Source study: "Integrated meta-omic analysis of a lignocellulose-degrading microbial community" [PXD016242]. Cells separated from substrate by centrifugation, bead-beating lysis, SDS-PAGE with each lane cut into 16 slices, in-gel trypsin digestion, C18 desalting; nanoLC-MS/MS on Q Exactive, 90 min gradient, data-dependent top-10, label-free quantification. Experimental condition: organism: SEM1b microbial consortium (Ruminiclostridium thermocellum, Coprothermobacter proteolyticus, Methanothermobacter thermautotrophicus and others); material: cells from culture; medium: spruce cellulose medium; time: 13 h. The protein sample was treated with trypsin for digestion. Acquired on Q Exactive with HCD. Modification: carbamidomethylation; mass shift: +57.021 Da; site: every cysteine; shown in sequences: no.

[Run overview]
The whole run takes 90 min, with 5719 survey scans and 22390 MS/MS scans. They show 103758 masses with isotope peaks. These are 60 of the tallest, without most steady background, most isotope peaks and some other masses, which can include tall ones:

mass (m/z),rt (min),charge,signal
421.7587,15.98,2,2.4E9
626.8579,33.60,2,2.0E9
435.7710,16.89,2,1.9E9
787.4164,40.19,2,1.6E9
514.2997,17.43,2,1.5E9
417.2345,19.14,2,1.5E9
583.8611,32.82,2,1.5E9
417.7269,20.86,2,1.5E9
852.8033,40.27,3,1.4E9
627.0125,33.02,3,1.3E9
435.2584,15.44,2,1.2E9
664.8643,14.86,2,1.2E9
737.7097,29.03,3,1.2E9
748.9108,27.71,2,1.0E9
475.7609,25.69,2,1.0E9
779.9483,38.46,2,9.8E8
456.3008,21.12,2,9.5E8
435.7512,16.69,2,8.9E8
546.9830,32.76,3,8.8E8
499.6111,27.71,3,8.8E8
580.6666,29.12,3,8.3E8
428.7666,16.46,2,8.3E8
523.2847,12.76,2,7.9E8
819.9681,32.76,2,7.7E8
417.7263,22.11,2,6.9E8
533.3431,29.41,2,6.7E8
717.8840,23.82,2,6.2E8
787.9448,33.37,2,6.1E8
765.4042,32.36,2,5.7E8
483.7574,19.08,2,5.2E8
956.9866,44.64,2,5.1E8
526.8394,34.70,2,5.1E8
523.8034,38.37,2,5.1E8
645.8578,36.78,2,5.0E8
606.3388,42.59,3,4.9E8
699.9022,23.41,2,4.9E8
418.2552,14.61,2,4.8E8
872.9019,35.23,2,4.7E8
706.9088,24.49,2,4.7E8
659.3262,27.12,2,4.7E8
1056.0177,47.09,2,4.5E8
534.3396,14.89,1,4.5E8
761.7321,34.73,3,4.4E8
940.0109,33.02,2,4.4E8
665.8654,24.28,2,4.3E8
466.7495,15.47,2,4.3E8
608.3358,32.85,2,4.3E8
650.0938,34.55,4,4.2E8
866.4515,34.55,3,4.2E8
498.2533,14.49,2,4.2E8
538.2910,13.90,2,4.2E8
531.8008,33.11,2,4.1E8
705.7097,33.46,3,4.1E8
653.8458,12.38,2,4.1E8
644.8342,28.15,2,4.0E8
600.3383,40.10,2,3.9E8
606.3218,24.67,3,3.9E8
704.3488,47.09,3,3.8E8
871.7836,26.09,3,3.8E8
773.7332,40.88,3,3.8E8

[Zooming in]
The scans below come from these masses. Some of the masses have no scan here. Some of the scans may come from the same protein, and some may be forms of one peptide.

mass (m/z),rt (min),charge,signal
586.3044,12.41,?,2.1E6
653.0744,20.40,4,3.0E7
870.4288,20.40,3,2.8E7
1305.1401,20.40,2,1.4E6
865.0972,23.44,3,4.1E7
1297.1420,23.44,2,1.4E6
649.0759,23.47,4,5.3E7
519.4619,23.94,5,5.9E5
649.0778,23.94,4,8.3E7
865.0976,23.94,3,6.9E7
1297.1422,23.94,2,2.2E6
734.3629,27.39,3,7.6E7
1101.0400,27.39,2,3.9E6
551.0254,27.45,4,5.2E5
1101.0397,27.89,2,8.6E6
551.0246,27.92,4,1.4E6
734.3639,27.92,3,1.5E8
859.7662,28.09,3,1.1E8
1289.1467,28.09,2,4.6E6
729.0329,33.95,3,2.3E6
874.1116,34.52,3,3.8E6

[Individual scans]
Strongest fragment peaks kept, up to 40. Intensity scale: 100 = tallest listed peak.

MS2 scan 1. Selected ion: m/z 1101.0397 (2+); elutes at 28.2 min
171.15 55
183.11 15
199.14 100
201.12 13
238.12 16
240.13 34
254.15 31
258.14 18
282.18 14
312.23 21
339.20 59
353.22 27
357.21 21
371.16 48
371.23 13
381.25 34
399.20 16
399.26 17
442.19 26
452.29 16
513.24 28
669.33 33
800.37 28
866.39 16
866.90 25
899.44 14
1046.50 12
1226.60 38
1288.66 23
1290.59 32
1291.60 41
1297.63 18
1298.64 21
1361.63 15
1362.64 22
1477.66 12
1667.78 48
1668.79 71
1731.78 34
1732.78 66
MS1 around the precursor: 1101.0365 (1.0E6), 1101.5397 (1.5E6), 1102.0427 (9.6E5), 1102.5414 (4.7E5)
Match: VVISAPSADAPM[Oxidation]FVMGVNHDK
Posterior probability: 0.99
Source protein: Glyceraldehyde-3-phosphate dehydrogenase (Cthe_0137, A3DBP9, Acetivibrio thermocellus)
Fragment annotation:
171.15 a2
199.14 b2
312.23 b3
371.16 internal PSAD
371.23 internal VISA
381.25 b4-H2O
399.20 y3
399.26 b4
442.19 internal PSADA
452.29 b5-H2O
513.24 y4
669.33 y6
800.37 y7
866.39 y16^2
866.90 y16^2 M+1
899.44 y8
1046.50 y9
1226.60 y11-CH4SO
1290.59 y11
1291.60 y11 M+1
1297.63 y12-CH4SO
1298.64 y12-CH4SO M+1
1361.63 y12
1362.64 y12 M+1
1667.78 y16-CH4SO
1668.79 y16-CH4SO M+1
1731.78 y16
1732.78 y16 M+1

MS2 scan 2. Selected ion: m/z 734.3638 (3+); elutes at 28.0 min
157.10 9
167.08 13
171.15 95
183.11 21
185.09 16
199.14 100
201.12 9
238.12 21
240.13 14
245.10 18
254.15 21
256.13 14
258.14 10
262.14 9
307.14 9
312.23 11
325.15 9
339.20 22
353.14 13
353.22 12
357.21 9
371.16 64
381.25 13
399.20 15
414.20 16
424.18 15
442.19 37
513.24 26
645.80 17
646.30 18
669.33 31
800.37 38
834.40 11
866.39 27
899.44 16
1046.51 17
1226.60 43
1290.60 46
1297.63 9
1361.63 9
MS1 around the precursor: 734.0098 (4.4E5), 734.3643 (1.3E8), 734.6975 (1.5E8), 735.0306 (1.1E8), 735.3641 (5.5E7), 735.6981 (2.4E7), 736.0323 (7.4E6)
The same neutral mass as scan 1, at another charge and at about the same time. Recurring here: scan 1's y4, y6, y7, y8, y9, y11, y12 and y16^2.
Match: VVISAPSADAPM[Oxidation]FVMGVNHDK
Posterior probability: 0.99
Source protein: Glyceraldehyde-3-phosphate dehydrogenase (Cthe_0137, A3DBP9, Acetivibrio thermocellus)
Fragment annotation:
157.10 internal GV
167.08 internal PS-H2O
171.15 a2
183.11 internal IS-H2O
185.09 internal PS
199.14 b2
201.12 internal IS
238.12 internal SAP-H2O
245.10 internal PM[Oxidation]
256.13 internal SAP
262.14 y2
312.23 b3
371.16 internal PSAD
381.25 b4-H2O
399.20 y3
442.19 internal PSADA
513.24 y4
645.80 y11^2
646.30 y11^2 M+1
669.33 y6
800.37 y7
834.40 y16-CH4SO^2
866.39 y16^2
899.44 y8
1046.51 y9
1226.60 y11-CH4SO
1290.60 y11
1297.63 y12-CH4SO
1361.63 y12

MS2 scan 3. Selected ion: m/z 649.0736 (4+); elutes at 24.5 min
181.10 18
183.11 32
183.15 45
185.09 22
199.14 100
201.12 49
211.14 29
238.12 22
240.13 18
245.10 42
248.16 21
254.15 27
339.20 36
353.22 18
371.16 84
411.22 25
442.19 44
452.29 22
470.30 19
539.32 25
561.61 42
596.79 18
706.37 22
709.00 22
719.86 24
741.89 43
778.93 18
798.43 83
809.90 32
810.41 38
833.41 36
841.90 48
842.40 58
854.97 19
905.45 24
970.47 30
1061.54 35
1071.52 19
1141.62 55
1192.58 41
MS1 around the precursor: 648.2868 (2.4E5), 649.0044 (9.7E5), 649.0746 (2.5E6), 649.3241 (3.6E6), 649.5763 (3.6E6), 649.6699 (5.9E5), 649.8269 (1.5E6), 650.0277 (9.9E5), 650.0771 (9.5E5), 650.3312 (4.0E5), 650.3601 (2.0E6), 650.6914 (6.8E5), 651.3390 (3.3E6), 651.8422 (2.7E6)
Relative to scan 2, the neutral mass is about 392.20 Da heavier. The peaks in common include scan 2's b2. Shifted by that mass, divided by the ion's charge: that scan's y4 to 905.45 (y7 here), y6 to 1061.54 (y9 here), y7 to 1192.58 (y10 here), y11^2 to 841.90 (y14^2 here).
Match: VVISAPSADAPM[Oxidation]FVMGVNHDKYTK
Posterior probability: 0.90
Source protein: Glyceraldehyde-3-phosphate dehydrogenase (Cthe_0137, A3DBP9, Acetivibrio thermocellus)
Fragment annotation:
199.14 b2
248.16 y2
371.16 internal PSAD
411.22 y3
442.19 internal PSADA
452.29 b5-H2O
470.30 b5
539.32 y4
561.61 y14^3
596.79 y10^2
719.86 y12^2
809.90 y14-CH4SO^2
810.41 y14-CH4SO^2 M+1
841.90 y14^2
842.40 y14^2 M+1
905.45 y7
970.47 b19^2
1061.54 y9
1192.58 y10

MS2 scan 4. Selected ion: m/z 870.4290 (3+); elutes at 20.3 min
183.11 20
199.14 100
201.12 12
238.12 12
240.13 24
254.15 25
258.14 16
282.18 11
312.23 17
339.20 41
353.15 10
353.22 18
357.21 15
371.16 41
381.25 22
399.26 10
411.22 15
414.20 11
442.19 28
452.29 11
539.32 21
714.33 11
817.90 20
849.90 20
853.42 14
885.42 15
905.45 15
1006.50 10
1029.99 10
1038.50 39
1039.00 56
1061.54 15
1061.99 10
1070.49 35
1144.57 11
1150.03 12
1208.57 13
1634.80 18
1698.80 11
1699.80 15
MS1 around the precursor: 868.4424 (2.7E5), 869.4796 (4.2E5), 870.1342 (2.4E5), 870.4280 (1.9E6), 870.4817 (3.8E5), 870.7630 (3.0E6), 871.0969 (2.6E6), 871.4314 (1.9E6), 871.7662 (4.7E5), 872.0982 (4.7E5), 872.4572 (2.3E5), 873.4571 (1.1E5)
Compared with scan 3, this peptide measures about 16.00 Da heavier. Recurring here: that scan's b2, y3, y4, y7 and y9. Moved by the same mass, divided by the ion's charge: scan 3's y10 to 1208.57, y14^2 to 849.90.
Match: VVISAPSADAPM[Oxidation]FVM[Oxidation]GVNHDKYTK
Posterior probability: 0.90
Source protein: Glyceraldehyde-3-phosphate dehydrogenase (Cthe_0137, A3DBP9, Acetivibrio thermocellus)
Fragment annotation:
199.14 b2
312.23 b3
371.16 internal PSAD
381.25 b4-H2O
399.26 b4
411.22 y3
442.19 internal PSADA
452.29 b5-H2O
539.32 y4
817.90 y14-CH4SO^2
849.90 y14^2
853.42 y15-CH4SO^2
885.42 y15^2
905.45 y7
1038.50 y19-CH4SO^2
1039.00 y19-CH4SO^2 M+1
1061.54 y9
1061.99 y19-NH3^2
1070.49 y19^2
1144.57 y10-CH4SO
1208.57 y10
1634.80 y14-CH4SO
1698.80 y14
1699.80 y14 M+1

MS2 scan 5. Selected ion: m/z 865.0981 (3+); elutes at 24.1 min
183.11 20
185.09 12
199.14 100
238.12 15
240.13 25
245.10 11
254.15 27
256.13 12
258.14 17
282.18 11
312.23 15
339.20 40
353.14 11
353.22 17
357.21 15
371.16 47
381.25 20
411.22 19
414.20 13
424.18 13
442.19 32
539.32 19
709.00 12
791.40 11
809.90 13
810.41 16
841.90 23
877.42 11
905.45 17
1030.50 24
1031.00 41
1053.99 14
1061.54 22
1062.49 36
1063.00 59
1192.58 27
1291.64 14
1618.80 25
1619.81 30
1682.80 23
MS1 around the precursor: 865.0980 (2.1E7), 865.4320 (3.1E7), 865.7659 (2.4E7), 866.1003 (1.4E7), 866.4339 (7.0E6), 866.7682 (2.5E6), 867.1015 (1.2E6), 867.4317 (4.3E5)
Same neutral mass as scan 3, in a different charge state and at about the same time. Shared peaks include that scan's b2, y3, y4, y7, y9, y10 and y14^2.
Match: VVISAPSADAPM[Oxidation]FVMGVNHDKYTK
Posterior probability: 0.99
Source protein: Glyceraldehyde-3-phosphate dehydrogenase (Cthe_0137, A3DBP9, Acetivibrio thermocellus)
Fragment annotation:
185.09 internal PS
199.14 b2
238.12 internal SAP-H2O
245.10 internal PM[Oxidation]
256.13 internal SAP
312.23 b3
371.16 internal PSAD
381.25 b4-H2O
411.22 y3
442.19 internal PSADA
539.32 y4
791.40 y6
809.90 y14-CH4SO^2
810.41 y14-CH4SO^2 M+1
841.90 y14^2
877.42 y15^2
905.45 y7
1030.50 y19-CH4SO^2
1031.00 y19-CH4SO^2 M+1
1053.99 y19-NH3^2
1061.54 y9
1062.49 y19^2
1063.00 y19^2 M+1
1192.58 y10
1291.64 y11
1618.80 y14-CH4SO
1619.81 y14-CH4SO M+1
1682.80 y14

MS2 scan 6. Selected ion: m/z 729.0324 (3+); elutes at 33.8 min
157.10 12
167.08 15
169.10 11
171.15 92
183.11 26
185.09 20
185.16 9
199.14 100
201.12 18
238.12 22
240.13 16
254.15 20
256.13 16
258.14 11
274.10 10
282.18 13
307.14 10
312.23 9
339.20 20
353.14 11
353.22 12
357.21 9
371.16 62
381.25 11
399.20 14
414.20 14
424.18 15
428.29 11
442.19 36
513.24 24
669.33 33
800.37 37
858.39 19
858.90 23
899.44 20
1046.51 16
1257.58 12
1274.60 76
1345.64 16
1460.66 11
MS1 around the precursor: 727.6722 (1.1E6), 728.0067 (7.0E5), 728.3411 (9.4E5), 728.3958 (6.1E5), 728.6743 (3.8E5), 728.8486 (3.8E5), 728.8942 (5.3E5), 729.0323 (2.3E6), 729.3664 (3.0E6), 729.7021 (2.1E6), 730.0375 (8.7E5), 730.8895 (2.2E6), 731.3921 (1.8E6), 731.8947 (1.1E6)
Relative to scan 1, the neutral mass is about 15.99 Da lighter. The peaks in common include that scan's b2, b3, y3, y4, y6, y7, y8 and y9. Shifted by that mass, divided by the ion's charge: that scan's y11 to 1274.60, y12 to 1345.64, y16^2 to 858.39.
Match: VVISAPSADAPMFVMGVNHDK
Posterior probability: 0.99
Source protein: Glyceraldehyde-3-phosphate dehydrogenase (Cthe_0137, A3DBP9, Acetivibrio thermocellus)
Fragment annotation:
157.10 internal GV
167.08 internal PS-H2O
169.10 internal AP
171.15 a2
183.11 internal IS-H2O
185.09 internal PS
199.14 b2
201.12 internal IS
238.12 internal SAP-H2O
256.13 internal SAP
274.10 internal SAD
312.23 b3
371.16 internal PSAD
381.25 b4-H2O
399.20 y3
442.19 internal PSADA
513.24 y4
669.33 y6
800.37 y7
858.39 y16^2
858.90 y16^2 M+1
899.44 y8
1046.51 y9
1257.58 y11-NH3
1274.60 y11
1345.64 y12
1460.66 y13

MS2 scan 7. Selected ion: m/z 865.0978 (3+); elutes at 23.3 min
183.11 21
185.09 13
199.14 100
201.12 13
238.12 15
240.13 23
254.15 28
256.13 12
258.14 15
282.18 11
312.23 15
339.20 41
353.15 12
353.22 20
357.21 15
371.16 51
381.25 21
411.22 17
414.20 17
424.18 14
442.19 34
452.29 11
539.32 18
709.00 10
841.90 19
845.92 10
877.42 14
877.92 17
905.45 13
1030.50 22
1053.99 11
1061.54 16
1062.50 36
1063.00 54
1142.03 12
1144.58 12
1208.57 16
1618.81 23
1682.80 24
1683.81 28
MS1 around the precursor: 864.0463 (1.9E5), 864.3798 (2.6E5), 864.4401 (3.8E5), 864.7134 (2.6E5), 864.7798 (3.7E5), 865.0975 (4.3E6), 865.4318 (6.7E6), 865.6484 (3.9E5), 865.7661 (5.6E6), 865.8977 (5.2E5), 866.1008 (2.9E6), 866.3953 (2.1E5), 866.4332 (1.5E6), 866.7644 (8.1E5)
Same precursor as scan 5. A modification may sit on another residue here, which would move the fragments between the two sites. Shared peaks include scan 5's y3, y4, y7, y9, y14, y14^2, y15^2 and y19^2.
Match: VVISAPSADAPMFVM[Oxidation]GVNHDKYTK
Posterior probability: 0.90
Source protein: Glyceraldehyde-3-phosphate dehydrogenase (Cthe_0137, A3DBP9, Acetivibrio thermocellus)
Fragment annotation:
199.14 b2
238.12 internal SAP-H2O
256.13 internal SAP
312.23 b3
371.16 internal PSAD
381.25 b4-H2O
411.22 y3
442.19 internal PSADA
452.29 b5-H2O
539.32 y4
841.90 y14^2
877.42 y15^2
877.92 y15^2 M+1
905.45 y7
1030.50 y19-CH4SO^2
1053.99 y19-NH3^2
1061.54 y9
1062.50 y19^2
1063.00 y19^2 M+1
1208.57 y10
1618.81 y14-CH4SO
1682.80 y14
1683.81 y14 M+1

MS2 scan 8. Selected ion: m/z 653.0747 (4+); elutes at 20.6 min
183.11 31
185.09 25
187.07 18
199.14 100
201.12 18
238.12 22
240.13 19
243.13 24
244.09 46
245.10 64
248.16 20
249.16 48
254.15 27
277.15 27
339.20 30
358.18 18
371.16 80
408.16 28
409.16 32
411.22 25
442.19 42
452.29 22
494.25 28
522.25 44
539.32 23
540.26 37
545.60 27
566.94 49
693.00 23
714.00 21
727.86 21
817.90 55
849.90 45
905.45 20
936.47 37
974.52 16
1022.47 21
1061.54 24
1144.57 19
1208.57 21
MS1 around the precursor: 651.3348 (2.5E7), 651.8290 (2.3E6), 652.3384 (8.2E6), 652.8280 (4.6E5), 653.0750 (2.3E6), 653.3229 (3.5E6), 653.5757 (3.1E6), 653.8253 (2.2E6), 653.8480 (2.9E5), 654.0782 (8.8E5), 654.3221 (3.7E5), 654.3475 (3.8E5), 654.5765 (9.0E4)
The same neutral mass as scan 4, in a different charge state and at about the same time. The peaks in common include that scan's b2, y3, y4, y7, y9, y10 and y14^2.
Match: VVISAPSADAPM[Oxidation]FVM[Oxidation]GVNHDKYTK
Posterior probability: 0.90
Source protein: Glyceraldehyde-3-phosphate dehydrogenase (Cthe_0137, A3DBP9, Acetivibrio thermocellus)
Fragment annotation:
199.14 b2
248.16 y2
371.16 internal PSAD
411.22 y3
442.19 internal PSADA
452.29 b5-H2O
494.25 y8-NH3^2
539.32 y4
566.94 y14^3
714.00 y19^3
727.86 y12^2
817.90 y14-CH4SO^2
849.90 y14^2
905.45 y7
1061.54 y9
1144.57 y10-CH4SO
1208.57 y10

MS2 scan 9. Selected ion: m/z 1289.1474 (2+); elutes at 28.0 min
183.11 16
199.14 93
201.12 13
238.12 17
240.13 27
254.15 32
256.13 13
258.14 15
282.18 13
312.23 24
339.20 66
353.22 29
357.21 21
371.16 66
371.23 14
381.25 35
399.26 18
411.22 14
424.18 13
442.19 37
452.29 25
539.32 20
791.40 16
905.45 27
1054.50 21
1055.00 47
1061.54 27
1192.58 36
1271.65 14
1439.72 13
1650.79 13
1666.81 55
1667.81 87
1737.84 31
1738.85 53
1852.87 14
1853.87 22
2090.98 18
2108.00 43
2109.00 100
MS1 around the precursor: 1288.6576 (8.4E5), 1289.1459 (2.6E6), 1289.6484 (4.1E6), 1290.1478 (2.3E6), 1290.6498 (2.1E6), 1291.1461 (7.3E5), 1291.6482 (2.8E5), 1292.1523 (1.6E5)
Relative to scan 3, the neutral mass is about 15.99 Da lighter. Shared peaks include scan 3's b2, y3, y4, y7, y9 and y10.
Match: VVISAPSADAPMFVMGVNHDKYTK
Posterior probability: 0.99
Source protein: Glyceraldehyde-3-phosphate dehydrogenase (Cthe_0137, A3DBP9, Acetivibrio thermocellus)
Fragment annotation:
183.11 internal IS-H2O
199.14 b2
201.12 internal IS
238.12 internal SAP-H2O
256.13 internal SAP
312.23 b3
371.16 internal PSAD
371.23 internal VISA
381.25 b4-H2O
399.26 b4
411.22 y3
442.19 internal PSADA
452.29 b5-H2O
539.32 y4
791.40 y6
905.45 y7
1054.50 y19^2
1055.00 y19^2 M+1
1061.54 y9
1192.58 y10
1666.81 y14
1667.81 y14 M+1
1737.84 y15
1738.85 y15 M+1
1852.87 y16
1853.87 y16 M+1
2108.00 y19
2109.00 y19 M+1

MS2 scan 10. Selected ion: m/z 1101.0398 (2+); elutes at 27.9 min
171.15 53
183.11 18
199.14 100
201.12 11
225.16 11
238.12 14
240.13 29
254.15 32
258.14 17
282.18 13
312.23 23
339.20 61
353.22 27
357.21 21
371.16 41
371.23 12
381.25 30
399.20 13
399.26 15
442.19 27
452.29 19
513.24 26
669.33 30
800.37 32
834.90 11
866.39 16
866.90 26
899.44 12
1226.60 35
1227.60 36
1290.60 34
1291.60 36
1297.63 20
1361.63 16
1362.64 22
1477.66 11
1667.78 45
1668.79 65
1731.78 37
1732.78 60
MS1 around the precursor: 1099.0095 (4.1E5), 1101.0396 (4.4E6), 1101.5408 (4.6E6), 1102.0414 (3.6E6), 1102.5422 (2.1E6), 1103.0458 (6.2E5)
Same precursor as scan 1 and at about the same time. The peaks in common include scan 1's y4, y6, y7, y8, y11, y12, y16 and y16^2.
Match: VVISAPSADAPM[Oxidation]FVMGVNHDK
Posterior probability: 0.99
Source protein: Glyceraldehyde-3-phosphate dehydrogenase (Cthe_0137, A3DBP9, Acetivibrio thermocellus)
Fragment annotation:
171.15 a2
199.14 b2
312.23 b3
371.16 internal PSAD
371.23 internal VISA
381.25 b4-H2O
399.20 y3
399.26 b4
442.19 internal PSADA
452.29 b5-H2O
513.24 y4
669.33 y6
800.37 y7
866.39 y16^2
866.90 y16^2 M+1
899.44 y8
1226.60 y11-CH4SO
1227.60 y11-CH4SO M+1
1290.60 y11
1291.60 y11 M+1
1297.63 y12-CH4SO
1361.63 y12
1362.64 y12 M+1
1667.78 y16-CH4SO
1668.79 y16-CH4SO M+1
1731.78 y16
1732.78 y16 M+1

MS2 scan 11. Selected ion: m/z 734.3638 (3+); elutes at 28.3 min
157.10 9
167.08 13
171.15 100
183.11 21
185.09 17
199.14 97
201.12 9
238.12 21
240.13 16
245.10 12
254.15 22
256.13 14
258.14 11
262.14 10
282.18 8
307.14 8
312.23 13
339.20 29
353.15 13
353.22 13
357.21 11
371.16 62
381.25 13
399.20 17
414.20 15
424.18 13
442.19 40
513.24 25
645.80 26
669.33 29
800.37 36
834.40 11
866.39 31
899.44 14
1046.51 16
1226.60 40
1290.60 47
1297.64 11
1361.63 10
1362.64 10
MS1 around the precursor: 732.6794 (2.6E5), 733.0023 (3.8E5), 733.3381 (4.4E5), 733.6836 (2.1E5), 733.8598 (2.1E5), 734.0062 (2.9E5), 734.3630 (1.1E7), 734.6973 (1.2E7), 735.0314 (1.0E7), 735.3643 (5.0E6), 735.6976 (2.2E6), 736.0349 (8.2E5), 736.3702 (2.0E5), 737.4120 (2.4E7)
Same precursor as scan 2 and at about the same time. Recurring here: that scan's y6, y7, y8, y9, y11, y11^2, y12 and y16^2.
Match: VVISAPSADAPM[Oxidation]FVMGVNHDK
Posterior probability: 0.99
Source protein: Glyceraldehyde-3-phosphate dehydrogenase (Cthe_0137, A3DBP9, Acetivibrio thermocellus)
Fragment annotation:
157.10 internal GV
167.08 internal PS-H2O
171.15 a2
183.11 internal IS-H2O
185.09 internal PS
199.14 b2
201.12 internal IS
238.12 internal SAP-H2O
245.10 internal PM[Oxidation]
256.13 internal SAP
262.14 y2
312.23 b3
371.16 internal PSAD
381.25 b4-H2O
399.20 y3
442.19 internal PSADA
513.24 y4
645.80 y11^2
669.33 y6
800.37 y7
834.40 y16-CH4SO^2
866.39 y16^2
899.44 y8
1046.51 y9
1226.60 y11-CH4SO
1290.60 y11
1297.64 y12-CH4SO
1361.63 y12
1362.64 y12 M+1

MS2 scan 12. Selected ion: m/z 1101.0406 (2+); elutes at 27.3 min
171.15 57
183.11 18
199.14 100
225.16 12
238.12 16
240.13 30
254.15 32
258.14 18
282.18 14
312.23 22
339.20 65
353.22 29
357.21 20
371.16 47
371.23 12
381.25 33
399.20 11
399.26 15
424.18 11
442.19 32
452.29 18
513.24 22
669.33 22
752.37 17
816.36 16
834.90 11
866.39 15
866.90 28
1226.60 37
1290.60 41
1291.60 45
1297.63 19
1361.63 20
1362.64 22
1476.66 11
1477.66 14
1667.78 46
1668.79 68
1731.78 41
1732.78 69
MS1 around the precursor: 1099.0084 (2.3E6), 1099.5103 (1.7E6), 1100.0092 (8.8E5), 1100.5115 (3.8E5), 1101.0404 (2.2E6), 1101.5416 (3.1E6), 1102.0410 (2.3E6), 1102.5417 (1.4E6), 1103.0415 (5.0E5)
The same precursor as scan 10. A modification may sit on another residue here, which would move the fragments between the two sites. Recurring here: that scan's b4, y3, y4, y6, y11, y12, y16 and y16^2.
Match: VVISAPSADAPMFVM[Oxidation]GVNHDK
Posterior probability: 0.98
Source protein: Glyceraldehyde-3-phosphate dehydrogenase (Cthe_0137, A3DBP9, Acetivibrio thermocellus)
Fragment annotation:
171.15 a2
199.14 b2
312.23 b3
371.16 internal PSAD
371.23 internal VISA
381.25 b4-H2O
399.20 y3
399.26 b4
442.19 internal PSADA
452.29 b5-H2O
513.24 y4
669.33 y6
752.37 y7-CH4SO
816.36 y7
866.39 y16^2
866.90 y16^2 M+1
1226.60 y11-CH4SO
1290.60 y11
1291.60 y11 M+1
1297.63 y12-CH4SO
1361.63 y12
1362.64 y12 M+1
1476.66 y13
1477.66 y13 M+1
1667.78 y16-CH4SO
1668.79 y16-CH4SO M+1
1731.78 y16
1732.78 y16 M+1

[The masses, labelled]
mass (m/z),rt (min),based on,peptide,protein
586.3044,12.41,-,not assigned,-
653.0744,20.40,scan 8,VVISAPSADAPM[Oxidation]FVM[Oxidation]GVNHDKYTK,Glyceraldehyde-3-phosphate dehydrogenase (A3DBP9)
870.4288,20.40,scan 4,VVISAPSADAPM[Oxidation]FVM[Oxidation]GVNHDKYTK,Glyceraldehyde-3-phosphate dehydrogenase (A3DBP9)
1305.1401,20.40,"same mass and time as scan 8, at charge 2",VVISAPSADAPM[Oxidation]FVM[Oxidation]GVNHDKYTK,Glyceraldehyde-3-phosphate dehydrogenase (A3DBP9)
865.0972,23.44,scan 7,VVISAPSADAPMFVM[Oxidation]GVNHDKYTK,Glyceraldehyde-3-phosphate dehydrogenase (A3DBP9)
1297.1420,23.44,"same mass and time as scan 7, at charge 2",VVISAPSADAPMFVM[Oxidation]GVNHDKYTK,Glyceraldehyde-3-phosphate dehydrogenase (A3DBP9)
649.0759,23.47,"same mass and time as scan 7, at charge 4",VVISAPSADAPMFVM[Oxidation]GVNHDKYTK,Glyceraldehyde-3-phosphate dehydrogenase (A3DBP9)
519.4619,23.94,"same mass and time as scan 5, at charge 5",VVISAPSADAPM[Oxidation]FVMGVNHDKYTK,Glyceraldehyde-3-phosphate dehydrogenase (A3DBP9)
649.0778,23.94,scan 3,VVISAPSADAPM[Oxidation]FVMGVNHDKYTK,Glyceraldehyde-3-phosphate dehydrogenase (A3DBP9)
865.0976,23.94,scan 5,VVISAPSADAPM[Oxidation]FVMGVNHDKYTK,Glyceraldehyde-3-phosphate dehydrogenase (A3DBP9)
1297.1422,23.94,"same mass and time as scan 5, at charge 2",VVISAPSADAPM[Oxidation]FVMGVNHDKYTK,Glyceraldehyde-3-phosphate dehydrogenase (A3DBP9)
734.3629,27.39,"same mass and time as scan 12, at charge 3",VVISAPSADAPMFVM[Oxidation]GVNHDK,Glyceraldehyde-3-phosphate dehydrogenase (A3DBP9)
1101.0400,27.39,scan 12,VVISAPSADAPMFVM[Oxidation]GVNHDK,Glyceraldehyde-3-phosphate dehydrogenase (A3DBP9)
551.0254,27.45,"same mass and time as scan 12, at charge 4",VVISAPSADAPMFVM[Oxidation]GVNHDK,Glyceraldehyde-3-phosphate dehydrogenase (A3DBP9)
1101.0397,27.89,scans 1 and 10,VVISAPSADAPM[Oxidation]FVMGVNHDK,Glyceraldehyde-3-phosphate dehydrogenase (A3DBP9)
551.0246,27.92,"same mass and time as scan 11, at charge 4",VVISAPSADAPM[Oxidation]FVMGVNHDK,Glyceraldehyde-3-phosphate dehydrogenase (A3DBP9)
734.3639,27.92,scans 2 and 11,VVISAPSADAPM[Oxidation]FVMGVNHDK,Glyceraldehyde-3-phosphate dehydrogenase (A3DBP9)
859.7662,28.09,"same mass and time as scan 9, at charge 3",VVISAPSADAPMFVMGVNHDKYTK,Glyceraldehyde-3-phosphate dehydrogenase (A3DBP9)
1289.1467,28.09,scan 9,VVISAPSADAPMFVMGVNHDKYTK,Glyceraldehyde-3-phosphate dehydrogenase (A3DBP9)
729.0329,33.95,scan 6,VVISAPSADAPMFVMGVNHDK,Glyceraldehyde-3-phosphate dehydrogenase (A3DBP9)
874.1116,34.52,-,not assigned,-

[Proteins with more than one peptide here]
- Scans 1, 2, 3, 4, 5, 6, 7, 8, 9, 10, 11 and 12: 2 peptides of Glyceraldehyde-3-phosphate dehydrogenase (Cthe_0137, A3DBP9, Acetivibrio thermocellus). These scans cover residues 118-141 of its 336 residues.